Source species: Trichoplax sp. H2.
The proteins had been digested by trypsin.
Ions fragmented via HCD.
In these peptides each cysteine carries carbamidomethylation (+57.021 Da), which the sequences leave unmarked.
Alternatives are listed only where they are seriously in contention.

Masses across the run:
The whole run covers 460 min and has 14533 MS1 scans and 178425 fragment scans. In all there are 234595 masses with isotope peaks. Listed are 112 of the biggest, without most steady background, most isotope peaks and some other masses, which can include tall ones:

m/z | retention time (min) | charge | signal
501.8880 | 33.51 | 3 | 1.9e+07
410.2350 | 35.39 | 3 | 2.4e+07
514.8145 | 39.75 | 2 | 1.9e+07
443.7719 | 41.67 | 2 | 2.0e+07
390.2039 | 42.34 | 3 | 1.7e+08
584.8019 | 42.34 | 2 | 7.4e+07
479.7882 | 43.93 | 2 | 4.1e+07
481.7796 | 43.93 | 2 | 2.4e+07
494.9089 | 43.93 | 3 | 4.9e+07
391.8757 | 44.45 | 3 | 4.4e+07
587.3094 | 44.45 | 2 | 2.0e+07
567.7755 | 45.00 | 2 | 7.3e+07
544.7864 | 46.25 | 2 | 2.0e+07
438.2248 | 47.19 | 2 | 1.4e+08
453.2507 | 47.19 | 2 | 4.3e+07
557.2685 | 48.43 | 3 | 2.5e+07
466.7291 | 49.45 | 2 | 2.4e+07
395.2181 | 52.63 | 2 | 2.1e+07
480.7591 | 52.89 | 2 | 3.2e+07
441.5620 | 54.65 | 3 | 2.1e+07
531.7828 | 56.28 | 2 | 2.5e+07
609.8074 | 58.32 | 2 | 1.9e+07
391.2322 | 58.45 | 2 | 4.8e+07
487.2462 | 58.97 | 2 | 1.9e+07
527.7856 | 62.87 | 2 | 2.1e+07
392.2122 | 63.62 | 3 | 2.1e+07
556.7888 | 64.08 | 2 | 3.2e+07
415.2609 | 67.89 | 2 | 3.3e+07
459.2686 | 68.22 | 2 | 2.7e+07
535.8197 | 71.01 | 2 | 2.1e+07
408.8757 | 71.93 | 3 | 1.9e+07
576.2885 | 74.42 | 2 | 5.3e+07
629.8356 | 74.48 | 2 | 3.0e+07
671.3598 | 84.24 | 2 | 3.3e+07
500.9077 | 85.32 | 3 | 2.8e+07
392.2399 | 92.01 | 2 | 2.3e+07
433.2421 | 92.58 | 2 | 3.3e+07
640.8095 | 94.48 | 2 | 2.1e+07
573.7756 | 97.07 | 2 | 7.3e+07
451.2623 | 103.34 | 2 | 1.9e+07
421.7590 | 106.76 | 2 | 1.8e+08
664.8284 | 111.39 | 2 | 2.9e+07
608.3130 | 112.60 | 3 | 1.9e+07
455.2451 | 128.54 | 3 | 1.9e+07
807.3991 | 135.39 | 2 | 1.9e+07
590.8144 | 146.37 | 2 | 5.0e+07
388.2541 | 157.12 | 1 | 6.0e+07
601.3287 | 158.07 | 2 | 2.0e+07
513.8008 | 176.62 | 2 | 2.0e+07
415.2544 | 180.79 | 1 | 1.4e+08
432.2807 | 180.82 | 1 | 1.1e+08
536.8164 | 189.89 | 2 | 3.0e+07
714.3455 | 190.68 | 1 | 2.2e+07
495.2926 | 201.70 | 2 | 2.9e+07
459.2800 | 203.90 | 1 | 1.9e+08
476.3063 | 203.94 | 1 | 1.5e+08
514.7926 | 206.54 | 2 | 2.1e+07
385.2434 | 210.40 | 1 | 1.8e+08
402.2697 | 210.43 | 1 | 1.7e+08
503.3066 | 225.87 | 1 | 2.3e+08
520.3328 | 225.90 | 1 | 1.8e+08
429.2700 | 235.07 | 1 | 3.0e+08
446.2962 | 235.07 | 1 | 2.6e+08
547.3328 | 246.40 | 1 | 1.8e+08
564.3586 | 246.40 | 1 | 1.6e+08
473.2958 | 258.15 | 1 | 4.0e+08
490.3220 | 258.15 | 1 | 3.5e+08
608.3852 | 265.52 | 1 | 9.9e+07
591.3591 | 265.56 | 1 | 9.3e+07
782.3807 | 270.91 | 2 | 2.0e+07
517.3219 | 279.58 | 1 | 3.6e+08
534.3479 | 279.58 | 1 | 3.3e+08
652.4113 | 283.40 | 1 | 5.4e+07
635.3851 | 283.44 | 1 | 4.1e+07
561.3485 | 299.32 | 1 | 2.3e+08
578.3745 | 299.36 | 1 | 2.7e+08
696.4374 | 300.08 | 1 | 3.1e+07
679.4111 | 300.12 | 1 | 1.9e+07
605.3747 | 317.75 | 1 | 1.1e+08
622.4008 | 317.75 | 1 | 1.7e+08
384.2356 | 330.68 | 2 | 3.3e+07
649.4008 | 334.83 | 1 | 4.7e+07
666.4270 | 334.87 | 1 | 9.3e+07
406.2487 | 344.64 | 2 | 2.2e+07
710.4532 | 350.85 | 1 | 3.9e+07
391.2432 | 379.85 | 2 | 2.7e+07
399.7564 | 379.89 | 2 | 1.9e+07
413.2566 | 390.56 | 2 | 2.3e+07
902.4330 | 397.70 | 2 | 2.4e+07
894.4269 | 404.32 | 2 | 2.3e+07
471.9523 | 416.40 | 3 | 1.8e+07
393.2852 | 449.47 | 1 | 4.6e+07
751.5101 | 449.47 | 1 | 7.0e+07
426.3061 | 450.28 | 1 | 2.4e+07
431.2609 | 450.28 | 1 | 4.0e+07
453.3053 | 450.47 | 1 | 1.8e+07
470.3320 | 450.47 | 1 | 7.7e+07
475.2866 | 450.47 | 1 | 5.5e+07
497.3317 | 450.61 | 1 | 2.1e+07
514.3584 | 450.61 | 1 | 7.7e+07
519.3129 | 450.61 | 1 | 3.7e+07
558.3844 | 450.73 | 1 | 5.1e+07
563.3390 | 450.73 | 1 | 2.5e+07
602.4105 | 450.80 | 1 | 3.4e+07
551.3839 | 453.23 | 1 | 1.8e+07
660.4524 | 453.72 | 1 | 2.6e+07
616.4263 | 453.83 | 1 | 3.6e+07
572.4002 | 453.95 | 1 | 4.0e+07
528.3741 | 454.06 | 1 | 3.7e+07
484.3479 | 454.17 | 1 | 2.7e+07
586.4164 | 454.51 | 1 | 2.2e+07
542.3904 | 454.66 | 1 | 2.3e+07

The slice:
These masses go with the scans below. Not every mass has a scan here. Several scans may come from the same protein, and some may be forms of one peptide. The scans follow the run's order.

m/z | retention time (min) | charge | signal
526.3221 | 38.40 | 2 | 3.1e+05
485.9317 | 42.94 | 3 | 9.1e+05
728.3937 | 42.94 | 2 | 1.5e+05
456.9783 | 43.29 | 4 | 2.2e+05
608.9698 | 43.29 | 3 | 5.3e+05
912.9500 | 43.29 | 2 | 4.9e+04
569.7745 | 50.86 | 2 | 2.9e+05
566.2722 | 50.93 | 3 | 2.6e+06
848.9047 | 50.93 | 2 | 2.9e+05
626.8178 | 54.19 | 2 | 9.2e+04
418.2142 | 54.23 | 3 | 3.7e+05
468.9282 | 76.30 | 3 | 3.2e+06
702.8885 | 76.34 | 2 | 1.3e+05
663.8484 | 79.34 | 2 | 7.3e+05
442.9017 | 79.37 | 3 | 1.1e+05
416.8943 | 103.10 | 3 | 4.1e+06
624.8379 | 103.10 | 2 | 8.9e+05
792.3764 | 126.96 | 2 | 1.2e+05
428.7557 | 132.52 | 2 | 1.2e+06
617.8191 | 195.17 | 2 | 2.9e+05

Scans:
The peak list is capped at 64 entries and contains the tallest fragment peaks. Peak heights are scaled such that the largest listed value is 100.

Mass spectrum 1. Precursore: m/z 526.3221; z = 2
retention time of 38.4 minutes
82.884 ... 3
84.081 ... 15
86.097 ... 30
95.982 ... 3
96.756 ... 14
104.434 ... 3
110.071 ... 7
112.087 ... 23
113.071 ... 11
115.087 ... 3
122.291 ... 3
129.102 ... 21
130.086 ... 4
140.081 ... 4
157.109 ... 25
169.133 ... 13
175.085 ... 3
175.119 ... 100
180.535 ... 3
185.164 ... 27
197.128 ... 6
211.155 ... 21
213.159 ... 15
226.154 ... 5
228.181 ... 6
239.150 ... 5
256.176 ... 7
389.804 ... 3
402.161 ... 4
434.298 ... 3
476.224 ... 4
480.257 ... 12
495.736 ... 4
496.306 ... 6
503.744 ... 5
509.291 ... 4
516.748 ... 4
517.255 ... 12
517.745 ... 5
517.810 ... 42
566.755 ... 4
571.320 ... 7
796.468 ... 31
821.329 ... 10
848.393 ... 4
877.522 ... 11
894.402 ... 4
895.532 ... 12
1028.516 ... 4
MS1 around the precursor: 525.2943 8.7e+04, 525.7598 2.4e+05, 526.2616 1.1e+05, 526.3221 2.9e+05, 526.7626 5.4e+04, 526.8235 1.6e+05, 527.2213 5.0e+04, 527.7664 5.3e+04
Proposed peptide: RVPKPVAER 99%
What each peak is: 84.081 (immonium K-NH3) | 112.087 (immonium R-NH3) | 157.109 (y1-H2O+) | 175.119 (y1+) | 228.181 (a2+) | 239.150 (b2-NH3+) | 256.176 (b2+) | 517.810 (precursor-NH3++) | 571.320 (y5+) | 796.468 (y7+) | 877.522 (b8+) | 895.532 (y8+)

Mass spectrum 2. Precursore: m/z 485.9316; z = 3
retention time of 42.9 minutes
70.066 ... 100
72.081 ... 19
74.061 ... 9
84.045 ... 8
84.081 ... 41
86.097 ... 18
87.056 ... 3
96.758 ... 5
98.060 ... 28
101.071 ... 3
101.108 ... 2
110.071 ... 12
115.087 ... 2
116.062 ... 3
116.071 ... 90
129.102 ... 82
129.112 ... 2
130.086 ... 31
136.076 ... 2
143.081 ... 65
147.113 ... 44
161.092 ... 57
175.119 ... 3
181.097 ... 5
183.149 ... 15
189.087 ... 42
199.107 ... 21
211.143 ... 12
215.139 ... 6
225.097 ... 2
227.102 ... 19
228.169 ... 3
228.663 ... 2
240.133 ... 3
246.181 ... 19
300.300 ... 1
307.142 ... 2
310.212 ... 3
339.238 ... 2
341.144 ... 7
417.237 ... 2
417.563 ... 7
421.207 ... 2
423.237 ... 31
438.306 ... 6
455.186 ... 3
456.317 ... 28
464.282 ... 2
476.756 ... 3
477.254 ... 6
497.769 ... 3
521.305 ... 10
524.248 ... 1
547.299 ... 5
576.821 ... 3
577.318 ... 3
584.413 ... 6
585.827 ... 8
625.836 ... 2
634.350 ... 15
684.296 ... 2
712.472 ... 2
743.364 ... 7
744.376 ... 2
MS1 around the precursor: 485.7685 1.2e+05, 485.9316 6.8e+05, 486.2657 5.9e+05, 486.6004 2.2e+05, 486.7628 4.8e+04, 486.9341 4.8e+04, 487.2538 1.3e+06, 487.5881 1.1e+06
Proposed peptide: STPENNTQKPIVK 99%
What each peak is: 70.066 (immonium P) | 72.081 (immonium V) | 74.061 (y1++) | 84.045 (immonium E-H2O) | 84.081 (immonium K-NH3) | 86.097 (immonium L/I) | 87.056 (immonium N) | 101.071 (immonium Q) | 101.108 (immonium K) | 129.102 (y1-H2O+) | 130.086 (y1-NH3+) | 147.113 (y1+) | 161.092 (a2+) | 181.097 (internal-TP-H2O) | 183.149 (internal-PI-CO) | 189.087 (b2+) | 199.107 (internal-TP) | 211.143 (internal-PI) | 227.102 (internal-PE) | 228.169 (y2-H2O+) | 228.663 (y4++) | 246.181 (y2+) | 310.212 (internal-PIV) | 339.238 (internal-KPI) | 341.144 (internal-PEN) | 423.237 (y11+++) | 438.306 (y4-H2O+) | 455.186 (internal-PENN) | 456.317 (y4+) | 464.282 (y8++) | 521.305 (y9++) | 576.821 (y10-H2O++) | 577.318 (y10-NH3++) | 584.413 (y5+) | 585.827 (y10++) | 625.836 (y11-NH3++) | 634.350 (y11++) | 684.296 (internal-PENNTQ) | 712.472 (y6+)

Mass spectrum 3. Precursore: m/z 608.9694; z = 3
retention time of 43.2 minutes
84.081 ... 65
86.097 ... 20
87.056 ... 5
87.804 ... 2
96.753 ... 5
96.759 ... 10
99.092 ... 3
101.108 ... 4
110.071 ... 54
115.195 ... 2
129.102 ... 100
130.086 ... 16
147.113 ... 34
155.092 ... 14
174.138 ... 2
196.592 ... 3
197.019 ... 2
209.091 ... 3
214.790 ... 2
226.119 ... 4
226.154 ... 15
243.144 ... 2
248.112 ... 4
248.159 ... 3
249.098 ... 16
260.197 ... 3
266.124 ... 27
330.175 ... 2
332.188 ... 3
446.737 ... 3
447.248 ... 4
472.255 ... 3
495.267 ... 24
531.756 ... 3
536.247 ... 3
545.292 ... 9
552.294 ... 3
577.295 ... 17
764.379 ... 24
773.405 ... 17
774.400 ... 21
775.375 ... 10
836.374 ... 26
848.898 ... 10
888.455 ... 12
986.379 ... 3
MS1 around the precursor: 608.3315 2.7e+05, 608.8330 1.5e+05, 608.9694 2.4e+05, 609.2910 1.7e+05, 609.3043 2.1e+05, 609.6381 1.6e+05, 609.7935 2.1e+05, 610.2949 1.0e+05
Proposed peptide: KFGASTEDPKGPSSSTTK 90%
What each peak is: 84.081 (immonium K-NH3) | 101.108 (a1+) | 129.102 (y1-H2O+) | 130.086 (y1-NH3+) | 147.113 (y1+) | 248.159 (y2+) | 446.737 (y9++) | 495.267 (y10++) | 764.379 (y8+) | 775.375 (y16++) | 836.374 (b8+) | 848.898 (y17++)

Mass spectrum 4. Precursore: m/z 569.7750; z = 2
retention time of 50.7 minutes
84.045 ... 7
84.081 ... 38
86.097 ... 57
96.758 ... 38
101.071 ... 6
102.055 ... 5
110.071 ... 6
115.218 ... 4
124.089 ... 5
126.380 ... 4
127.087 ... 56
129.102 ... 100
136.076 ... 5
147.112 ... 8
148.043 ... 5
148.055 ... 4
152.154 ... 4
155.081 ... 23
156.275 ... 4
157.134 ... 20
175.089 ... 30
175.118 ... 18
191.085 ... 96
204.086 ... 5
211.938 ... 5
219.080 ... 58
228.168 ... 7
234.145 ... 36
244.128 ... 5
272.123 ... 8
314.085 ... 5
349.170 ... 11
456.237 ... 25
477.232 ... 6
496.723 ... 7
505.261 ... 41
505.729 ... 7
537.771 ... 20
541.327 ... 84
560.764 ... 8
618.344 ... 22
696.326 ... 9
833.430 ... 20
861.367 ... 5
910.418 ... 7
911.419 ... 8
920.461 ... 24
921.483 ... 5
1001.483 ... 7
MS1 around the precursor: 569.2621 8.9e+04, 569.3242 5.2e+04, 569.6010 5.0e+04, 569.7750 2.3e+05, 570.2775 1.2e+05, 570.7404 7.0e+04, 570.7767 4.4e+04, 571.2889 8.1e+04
Proposed peptide: M[Oxidation]ASSQLGVDSK 99%
What each peak is: 84.045 (immonium Q-NH3) | 84.081 (immonium K-NH3) | 86.097 (immonium L/I) | 101.071 (immonium Q) | 129.102 (y1-H2O+) | 147.112 (y1+) | 155.081 (b2-CH4SO+) | 191.085 (a2+) | 219.080 (b2+) | 234.145 (y2+) | 244.128 (y5-H2O++) | 272.123 (internal-GVD) | 349.170 (y3+) | 505.261 (y5+) | 537.771 (precursor-CH4SO++) | 560.764 (precursor-H2O++) | 618.344 (y6+) | 833.430 (y8+) | 920.461 (y9+)

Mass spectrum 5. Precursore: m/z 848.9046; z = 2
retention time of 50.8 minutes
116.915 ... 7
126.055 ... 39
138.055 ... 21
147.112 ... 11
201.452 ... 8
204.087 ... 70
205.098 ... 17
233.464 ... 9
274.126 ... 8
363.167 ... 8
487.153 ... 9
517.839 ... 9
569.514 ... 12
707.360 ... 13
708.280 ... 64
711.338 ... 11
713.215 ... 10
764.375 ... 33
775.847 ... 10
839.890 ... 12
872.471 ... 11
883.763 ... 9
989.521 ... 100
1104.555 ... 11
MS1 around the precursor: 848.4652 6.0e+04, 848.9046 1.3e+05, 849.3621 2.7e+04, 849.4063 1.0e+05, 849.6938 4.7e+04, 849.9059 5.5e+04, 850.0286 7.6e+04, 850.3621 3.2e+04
Against scan 3, the neutral mass is about 128.09 Da lighter. Shared peaks include scan 3's y1+ and y8+. Moved by the same mass, divided by the ion's charge: scan 3's b8+ to 708.280 (b7+ here), y16++ to 711.338 (y14++ here).
Proposed peptide: FGASTEDPKGPSSSTTK 99%
What each peak is: 147.112 (y1+) | 205.098 (b2+) | 363.167 (b4+) | 707.360 (y7+) | 708.280 (b7+) | 711.338 (y14++) | 764.375 (y8+) | 775.847 (b16++) | 839.890 (precursor-H2O++) | 989.521 (y10+) | 1104.555 (y11+)

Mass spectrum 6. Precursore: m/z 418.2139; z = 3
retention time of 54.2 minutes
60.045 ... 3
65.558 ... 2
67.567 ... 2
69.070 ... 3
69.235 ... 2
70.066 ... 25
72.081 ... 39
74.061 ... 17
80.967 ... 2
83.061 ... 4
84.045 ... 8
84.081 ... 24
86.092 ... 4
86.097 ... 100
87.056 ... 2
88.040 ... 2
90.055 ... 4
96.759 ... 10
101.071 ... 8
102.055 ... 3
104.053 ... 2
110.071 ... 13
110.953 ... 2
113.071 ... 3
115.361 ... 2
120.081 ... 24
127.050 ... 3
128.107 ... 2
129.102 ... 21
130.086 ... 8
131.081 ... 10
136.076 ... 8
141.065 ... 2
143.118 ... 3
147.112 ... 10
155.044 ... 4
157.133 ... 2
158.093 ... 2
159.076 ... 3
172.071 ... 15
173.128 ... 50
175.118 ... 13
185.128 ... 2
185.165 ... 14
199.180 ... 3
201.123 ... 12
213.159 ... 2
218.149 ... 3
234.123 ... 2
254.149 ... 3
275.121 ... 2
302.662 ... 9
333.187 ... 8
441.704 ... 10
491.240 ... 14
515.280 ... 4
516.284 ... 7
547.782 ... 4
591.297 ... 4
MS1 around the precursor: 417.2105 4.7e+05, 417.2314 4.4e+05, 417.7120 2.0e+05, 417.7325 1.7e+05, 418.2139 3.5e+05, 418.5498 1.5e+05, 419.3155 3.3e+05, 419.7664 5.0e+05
Proposed peptide: ASIVYDRDTGR 99%
What each peak is: 60.045 (immonium S) | 72.081 (immonium V) | 74.061 (immonium T) | 86.097 (immonium L/I) | 88.040 (immonium D) | 131.081 (a2+) | 136.076 (immonium Y) | 141.065 (b2-H2O+) | 158.093 (y1-NH3+) | 159.076 (b2+) | 173.128 (internal-SI-CO) | 175.118 (y1+) | 185.165 (internal-IV-CO) | 201.123 (internal-SI) | 213.159 (internal-IV) | 254.149 (b3-H2O+) | 302.662 (y5++) | 333.187 (y3+) | 441.704 (y7++) | 491.240 (y8++) | 516.284 (b5-H2O+) | 547.782 (y9++) | 591.297 (y10++)

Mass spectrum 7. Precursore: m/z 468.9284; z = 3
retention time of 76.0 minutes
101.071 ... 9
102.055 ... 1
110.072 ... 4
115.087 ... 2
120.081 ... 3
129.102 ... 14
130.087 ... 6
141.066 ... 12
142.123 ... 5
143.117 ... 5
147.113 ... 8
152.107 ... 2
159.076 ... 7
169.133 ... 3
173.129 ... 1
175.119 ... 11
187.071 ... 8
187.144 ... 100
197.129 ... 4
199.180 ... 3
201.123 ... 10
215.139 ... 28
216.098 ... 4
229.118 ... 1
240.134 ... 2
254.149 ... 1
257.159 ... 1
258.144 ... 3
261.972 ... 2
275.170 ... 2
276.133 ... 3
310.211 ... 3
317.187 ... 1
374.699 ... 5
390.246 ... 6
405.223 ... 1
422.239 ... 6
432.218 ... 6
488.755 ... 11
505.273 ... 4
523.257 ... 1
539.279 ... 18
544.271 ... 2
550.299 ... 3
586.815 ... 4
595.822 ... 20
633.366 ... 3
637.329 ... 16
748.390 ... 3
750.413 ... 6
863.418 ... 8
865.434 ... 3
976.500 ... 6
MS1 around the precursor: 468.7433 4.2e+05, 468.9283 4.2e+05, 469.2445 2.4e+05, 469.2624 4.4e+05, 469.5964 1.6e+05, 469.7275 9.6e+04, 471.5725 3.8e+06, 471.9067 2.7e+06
Proposed peptide: TLLTLDDKDSKR 99%
What each peak is: 175.119 (y1+) | 187.144 (a2+) | 197.129 (b2-H2O+) | 201.123 (internal-LD-CO) | 215.139 (b2+) | 229.118 (internal-LD) | 310.211 (b3-H2O+) | 317.187 (y5++) | 374.699 (y6++) | 390.246 (y3+) | 432.218 (y7++) | 488.755 (y8++) | 505.273 (y4+) | 539.279 (y9++) | 586.815 (y10-H2O++) | 595.822 (y10++) | 633.366 (y5+) | 748.390 (y6+) | 863.418 (y7+) | 976.500 (y8+)

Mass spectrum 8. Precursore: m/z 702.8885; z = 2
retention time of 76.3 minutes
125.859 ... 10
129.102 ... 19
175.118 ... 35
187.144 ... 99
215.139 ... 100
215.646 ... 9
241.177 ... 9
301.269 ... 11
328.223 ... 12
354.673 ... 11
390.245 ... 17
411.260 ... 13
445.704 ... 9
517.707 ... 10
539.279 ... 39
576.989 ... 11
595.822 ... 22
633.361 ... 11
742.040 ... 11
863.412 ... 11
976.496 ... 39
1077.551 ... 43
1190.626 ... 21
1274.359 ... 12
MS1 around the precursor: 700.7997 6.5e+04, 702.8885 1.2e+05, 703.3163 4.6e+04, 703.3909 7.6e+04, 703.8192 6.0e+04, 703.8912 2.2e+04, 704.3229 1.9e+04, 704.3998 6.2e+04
The same neutral mass as scan 7, in a different charge state and at about the same time. Shared peaks include that scan's b2+, y1+, y3+, y5+, y7+, y8+, y9++ and y10++.
Proposed peptide: TLLTLDDKDSKR 99%
What each peak is: 175.118 (y1+) | 187.144 (a2+) | 215.139 (b2+) | 328.223 (b3+) | 390.245 (y3+) | 411.260 (b4-H2O+) | 539.279 (y9++) | 595.822 (y10++) | 633.361 (y5+) | 863.412 (y7+) | 976.496 (y8+) | 1077.551 (y9+) | 1190.626 (y10+)

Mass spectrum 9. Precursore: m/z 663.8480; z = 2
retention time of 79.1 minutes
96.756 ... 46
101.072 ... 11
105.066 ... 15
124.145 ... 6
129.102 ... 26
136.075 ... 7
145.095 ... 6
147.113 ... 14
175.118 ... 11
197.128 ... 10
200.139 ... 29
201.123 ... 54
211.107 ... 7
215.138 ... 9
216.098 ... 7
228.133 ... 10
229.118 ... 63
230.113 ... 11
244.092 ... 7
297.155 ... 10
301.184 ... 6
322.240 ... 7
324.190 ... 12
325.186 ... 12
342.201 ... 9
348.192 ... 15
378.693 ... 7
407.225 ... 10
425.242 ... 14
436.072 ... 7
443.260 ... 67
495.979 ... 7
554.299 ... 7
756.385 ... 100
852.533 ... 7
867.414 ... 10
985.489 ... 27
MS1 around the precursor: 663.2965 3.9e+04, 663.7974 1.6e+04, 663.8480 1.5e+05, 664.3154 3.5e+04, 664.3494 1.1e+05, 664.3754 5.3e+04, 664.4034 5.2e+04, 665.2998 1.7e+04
Proposed peptide: EVLTQPSEPAQK 90%
What each peak is: 101.072 (immonium Q) | 129.102 (y1-H2O+) | 147.113 (y1+) | 197.128 (internal-LT-H2O) | 201.123 (a2+) | 211.107 (b2-H2O+) | 215.138 (internal-LT) | 229.118 (b2+) | 230.113 (internal-TQ) | 297.155 (internal-PAQ) | 324.190 (b3-H2O+) | 342.201 (b3+) | 378.693 (y7++) | 425.242 (b4-H2O+) | 443.260 (y4+) | 756.385 (y7+) | 867.414 (b8-NH3+) | 985.489 (y9+)

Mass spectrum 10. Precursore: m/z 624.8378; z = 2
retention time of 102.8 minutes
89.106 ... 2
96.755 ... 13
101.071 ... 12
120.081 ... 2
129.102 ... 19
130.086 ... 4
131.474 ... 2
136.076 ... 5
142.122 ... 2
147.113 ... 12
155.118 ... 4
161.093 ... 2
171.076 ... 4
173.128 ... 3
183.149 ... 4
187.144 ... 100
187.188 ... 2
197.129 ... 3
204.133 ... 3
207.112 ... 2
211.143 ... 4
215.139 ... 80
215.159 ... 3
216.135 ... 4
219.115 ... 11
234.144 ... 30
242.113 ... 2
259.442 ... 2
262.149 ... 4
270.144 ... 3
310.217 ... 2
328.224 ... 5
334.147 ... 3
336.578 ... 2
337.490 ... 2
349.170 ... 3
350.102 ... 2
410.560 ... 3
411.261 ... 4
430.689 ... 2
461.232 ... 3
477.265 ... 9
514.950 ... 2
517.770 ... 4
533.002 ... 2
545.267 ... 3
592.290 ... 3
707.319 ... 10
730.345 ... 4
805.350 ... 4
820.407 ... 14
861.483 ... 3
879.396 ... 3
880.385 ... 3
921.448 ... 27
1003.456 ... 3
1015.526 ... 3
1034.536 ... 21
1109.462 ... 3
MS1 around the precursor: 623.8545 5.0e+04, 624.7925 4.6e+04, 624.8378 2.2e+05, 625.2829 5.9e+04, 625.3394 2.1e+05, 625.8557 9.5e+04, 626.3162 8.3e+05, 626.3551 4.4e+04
Against scan 8, the neutral mass is about 156.10 Da lighter. Shared peaks include that scan's b2+ and b3+. Moved by the same mass: scan 8's y3+ to 234.144 (y2+ here), y5+ to 477.265 (y4+ here), y7+ to 707.319 (y6+ here), y8+ to 820.407 (y7+ here), y9+ to 921.448 (y8+ here).
Proposed peptide: TLLTLDDKDSK 99%
What each peak is: 129.102 (y1-H2O+) | 130.086 (y1-NH3+) | 147.113 (y1+) | 187.144 (a2+) | 197.129 (b2-H2O+) | 215.139 (b2+) | 216.135 (y2-H2O+) | 234.144 (y2+) | 328.224 (b3+) | 349.170 (y3+) | 411.261 (b4-H2O+) | 461.232 (y8++) | 477.265 (y4+) | 517.770 (y9++) | 592.290 (y5+) | 707.319 (y6+) | 820.407 (y7+) | 921.448 (y8+) | 1015.526 (b9+) | 1034.536 (y9+)

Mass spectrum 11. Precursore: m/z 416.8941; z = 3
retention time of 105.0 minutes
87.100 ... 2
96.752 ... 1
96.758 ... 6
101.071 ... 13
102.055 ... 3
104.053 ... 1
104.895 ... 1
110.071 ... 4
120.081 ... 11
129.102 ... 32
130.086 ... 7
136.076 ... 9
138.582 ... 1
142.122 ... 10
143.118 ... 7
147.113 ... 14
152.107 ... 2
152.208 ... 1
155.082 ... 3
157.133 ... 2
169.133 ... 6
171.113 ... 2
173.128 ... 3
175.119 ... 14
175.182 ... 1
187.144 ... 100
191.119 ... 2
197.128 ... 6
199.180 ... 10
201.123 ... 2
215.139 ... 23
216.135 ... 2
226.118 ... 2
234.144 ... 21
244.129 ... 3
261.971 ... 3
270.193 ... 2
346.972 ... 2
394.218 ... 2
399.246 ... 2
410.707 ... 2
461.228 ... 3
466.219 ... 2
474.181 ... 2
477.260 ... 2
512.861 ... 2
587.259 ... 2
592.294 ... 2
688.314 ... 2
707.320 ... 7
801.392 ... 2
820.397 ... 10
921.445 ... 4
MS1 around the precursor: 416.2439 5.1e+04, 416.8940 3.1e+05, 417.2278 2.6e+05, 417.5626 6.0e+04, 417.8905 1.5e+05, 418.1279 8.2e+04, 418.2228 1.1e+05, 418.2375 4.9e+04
The same neutral mass as scan 10, in a different charge state, but 2 min later. Recurring here: that scan's y1+, y2+, y4+, y5+, y6+, y7+, y8+ and y8++.
Proposed peptide: TLLTLDDKDSK 99%
What each peak is: 129.102 (y1-H2O+) | 130.086 (y1-NH3+) | 147.113 (y1+) | 187.144 (a2+) | 197.128 (b2-H2O+) | 215.139 (b2+) | 216.135 (y2-H2O+) | 234.144 (y2+) | 244.129 (internal-DK) | 410.707 (y7++) | 461.228 (y8++) | 474.181 (internal-DDKD) | 477.260 (y4+) | 592.294 (y5+) | 707.320 (y6+) | 820.397 (y7+) | 921.445 (y8+)

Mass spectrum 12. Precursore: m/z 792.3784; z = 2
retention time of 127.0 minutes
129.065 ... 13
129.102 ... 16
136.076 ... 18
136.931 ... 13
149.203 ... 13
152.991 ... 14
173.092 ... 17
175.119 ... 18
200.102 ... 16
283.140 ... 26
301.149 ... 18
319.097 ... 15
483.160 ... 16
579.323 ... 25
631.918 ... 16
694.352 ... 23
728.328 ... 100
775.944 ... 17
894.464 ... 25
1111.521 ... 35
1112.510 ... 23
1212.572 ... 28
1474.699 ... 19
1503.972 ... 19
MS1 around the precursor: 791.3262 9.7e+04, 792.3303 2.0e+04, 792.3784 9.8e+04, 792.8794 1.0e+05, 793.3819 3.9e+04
Proposed peptide: GAATATGCTVDIQYR 99%
What each peak is: 129.065 (b2+) | 136.076 (immonium Y) | 173.092 (internal-AT) | 175.119 (y1+) | 200.102 (b3+) | 283.140 (b4-H2O+) | 301.149 (b4+) | 579.323 (y4+) | 694.352 (y5+) | 894.464 (y7+) | 1111.521 (y9+) | 1212.572 (y10+)

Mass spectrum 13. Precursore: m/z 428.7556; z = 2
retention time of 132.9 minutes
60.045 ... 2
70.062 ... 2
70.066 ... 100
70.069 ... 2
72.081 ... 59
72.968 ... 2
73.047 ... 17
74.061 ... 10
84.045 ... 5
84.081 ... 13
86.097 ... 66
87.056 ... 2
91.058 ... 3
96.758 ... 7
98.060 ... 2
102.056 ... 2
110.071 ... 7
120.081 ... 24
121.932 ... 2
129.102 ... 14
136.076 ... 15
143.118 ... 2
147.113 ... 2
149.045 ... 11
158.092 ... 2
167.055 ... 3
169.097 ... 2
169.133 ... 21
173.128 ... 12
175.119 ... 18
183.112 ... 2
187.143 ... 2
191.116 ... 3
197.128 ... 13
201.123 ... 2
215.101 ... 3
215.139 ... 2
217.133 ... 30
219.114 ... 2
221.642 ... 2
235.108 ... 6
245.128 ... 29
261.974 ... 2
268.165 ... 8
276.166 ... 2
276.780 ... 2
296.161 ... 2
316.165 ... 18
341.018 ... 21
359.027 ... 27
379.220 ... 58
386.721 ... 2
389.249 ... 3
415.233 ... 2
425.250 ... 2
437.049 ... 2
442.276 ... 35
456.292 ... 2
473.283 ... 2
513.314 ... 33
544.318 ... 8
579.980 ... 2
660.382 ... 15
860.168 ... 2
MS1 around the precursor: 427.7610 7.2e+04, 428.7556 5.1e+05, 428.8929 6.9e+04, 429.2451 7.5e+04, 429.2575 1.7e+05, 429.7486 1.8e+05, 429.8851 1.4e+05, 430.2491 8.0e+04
Proposed peptide: VPFAPAVR 95%
What each peak is: 70.066 (immonium P) | 72.081 (immonium V) | 120.081 (immonium F) | 158.092 (y1-NH3+) | 169.097 (internal-AP) | 169.133 (a2+) | 175.119 (y1+) | 191.116 (internal-FA-CO) | 197.128 (b2+) | 217.133 (internal-PF-CO) | 219.114 (internal-FA) | 221.642 (y4++) | 245.128 (internal-PF) | 268.165 (internal-PAV) | 316.165 (internal-PFA) | 379.220 (y7++) | 415.233 (b4+) | 425.250 (y4-NH3+) | 442.276 (y4+) | 513.314 (y5+) | 660.382 (y6+)

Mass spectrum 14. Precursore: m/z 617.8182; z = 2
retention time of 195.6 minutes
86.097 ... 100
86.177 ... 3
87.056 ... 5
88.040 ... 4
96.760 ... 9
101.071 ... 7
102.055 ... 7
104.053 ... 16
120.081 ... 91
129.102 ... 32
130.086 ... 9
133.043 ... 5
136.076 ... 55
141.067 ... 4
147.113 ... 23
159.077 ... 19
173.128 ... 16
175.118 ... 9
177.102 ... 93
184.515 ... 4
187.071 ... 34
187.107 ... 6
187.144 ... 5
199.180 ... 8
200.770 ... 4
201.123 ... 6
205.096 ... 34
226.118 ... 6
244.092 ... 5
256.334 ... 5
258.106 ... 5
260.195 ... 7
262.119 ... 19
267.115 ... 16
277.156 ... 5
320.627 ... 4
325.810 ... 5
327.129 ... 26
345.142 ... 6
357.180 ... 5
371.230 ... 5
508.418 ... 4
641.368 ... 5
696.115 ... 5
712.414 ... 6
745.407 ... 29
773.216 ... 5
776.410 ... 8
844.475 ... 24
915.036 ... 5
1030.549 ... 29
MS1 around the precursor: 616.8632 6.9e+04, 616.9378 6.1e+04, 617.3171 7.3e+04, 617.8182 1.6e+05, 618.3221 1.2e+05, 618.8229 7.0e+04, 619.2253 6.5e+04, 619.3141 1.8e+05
Proposed peptide: GFGEVDIQEIK 99%
What each peak is: 86.097 (immonium L/I) | 88.040 (immonium D) | 101.071 (immonium Q) | 102.055 (immonium E) | 120.081 (immonium F) | 129.102 (y1-H2O+) | 130.086 (y1-NH3+) | 147.113 (y1+) | 159.077 (internal-GE-CO) | 177.102 (a2+) | 187.071 (internal-GE) | 205.096 (b2+) | 258.106 (internal-QE) | 260.195 (y2+) | 262.119 (b3+) | 371.230 (y3-H2O+) | 745.407 (y6+) | 844.475 (y7+)

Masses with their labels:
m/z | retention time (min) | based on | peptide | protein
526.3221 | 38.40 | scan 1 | RVPKPVAER | Eukaryotic translation initiation factor 3 subunit G (B3RPB6)
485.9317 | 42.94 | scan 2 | STPENNTQKPIVK | Rhodanese domain-containing protein (B3RUY2)
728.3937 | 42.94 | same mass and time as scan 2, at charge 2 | STPENNTQKPIVK | Rhodanese domain-containing protein (B3RUY2)
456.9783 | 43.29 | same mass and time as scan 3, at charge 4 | KFGASTEDPKGPSSSTTK | Eukaryotic translation initiation factor 3 subunit G (B3RPB6)
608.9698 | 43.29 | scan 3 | KFGASTEDPKGPSSSTTK | Eukaryotic translation initiation factor 3 subunit G (B3RPB6)
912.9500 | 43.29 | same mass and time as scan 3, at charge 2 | KFGASTEDPKGPSSSTTK | Eukaryotic translation initiation factor 3 subunit G (B3RPB6)
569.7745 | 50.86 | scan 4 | M[Oxidation]ASSQLGVDSK | Eukaryotic translation initiation factor 3 subunit G (B3RPB6)
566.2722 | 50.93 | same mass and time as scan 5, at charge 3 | FGASTEDPKGPSSSTTK | Eukaryotic translation initiation factor 3 subunit G (B3RPB6)
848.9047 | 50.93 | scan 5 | FGASTEDPKGPSSSTTK | Eukaryotic translation initiation factor 3 subunit G (B3RPB6)
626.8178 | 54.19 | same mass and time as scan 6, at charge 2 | ASIVYDRDTGR | RRM domain-containing protein (B3SAC0)
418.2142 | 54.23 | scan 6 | ASIVYDRDTGR | RRM domain-containing protein (B3SAC0)
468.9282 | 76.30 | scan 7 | TLLTLDDKDSKR | Small ribosomal subunit protein uS4 (B3RPS2)
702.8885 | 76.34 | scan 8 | TLLTLDDKDSKR | Small ribosomal subunit protein uS4 (B3RPS2)
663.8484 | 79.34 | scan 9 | EVLTQPSEPAQK | RRM domain-containing protein (B3SAC0)
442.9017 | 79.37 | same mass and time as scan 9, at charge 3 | EVLTQPSEPAQK | RRM domain-containing protein (B3SAC0)
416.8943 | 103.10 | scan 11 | TLLTLDDKDSK | Small ribosomal subunit protein uS4 (B3RPS2)
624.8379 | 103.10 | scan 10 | TLLTLDDKDSK | Small ribosomal subunit protein uS4 (B3RPS2)
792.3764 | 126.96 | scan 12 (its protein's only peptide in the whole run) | GAATATGCTVDIQYR | Peptidase M20 domain-containing protein 2 (B3RVG5) (rests on one peptide)
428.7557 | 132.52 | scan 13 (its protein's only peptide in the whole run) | VPFAPAVR | Peroxisomal membrane protein 2 (B3S4A2) (rests on one peptide)
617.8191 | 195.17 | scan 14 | GFGEVDIQEIK | Rhodanese domain-containing protein (B3RUY2)

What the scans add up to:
- Scans 1, 3, 4 and 5: 4 peptides of Eukaryotic translation initiation factor 3 subunit G (TRIADDRAFT_63662, B3RPB6, Trichoplax adhaerens). These scans cover residues 98-106, 111-128 and 179-189 of its 296 residues.
- Scans 2 and 14: 2 peptides of Rhodanese domain-containing protein (TRIADDRAFT_55455, B3RUY2, Trichoplax adhaerens). These scans cover residues 124-147 of its 283 residues.
- Scans 6 and 9: 2 peptides of RRM domain-containing protein (TRIADDRAFT_61208, B3SAC0, Trichoplax adhaerens). These scans cover residues 39-49 and 84-95 of its 105 residues.
- Scans 7, 8, 10 and 11: 2 peptides of Small ribosomal subunit protein uS4 (TRIADDRAFT_35517, B3RPS2, Trichoplax adhaerens). These scans cover residues 56-67 of its 194 residues.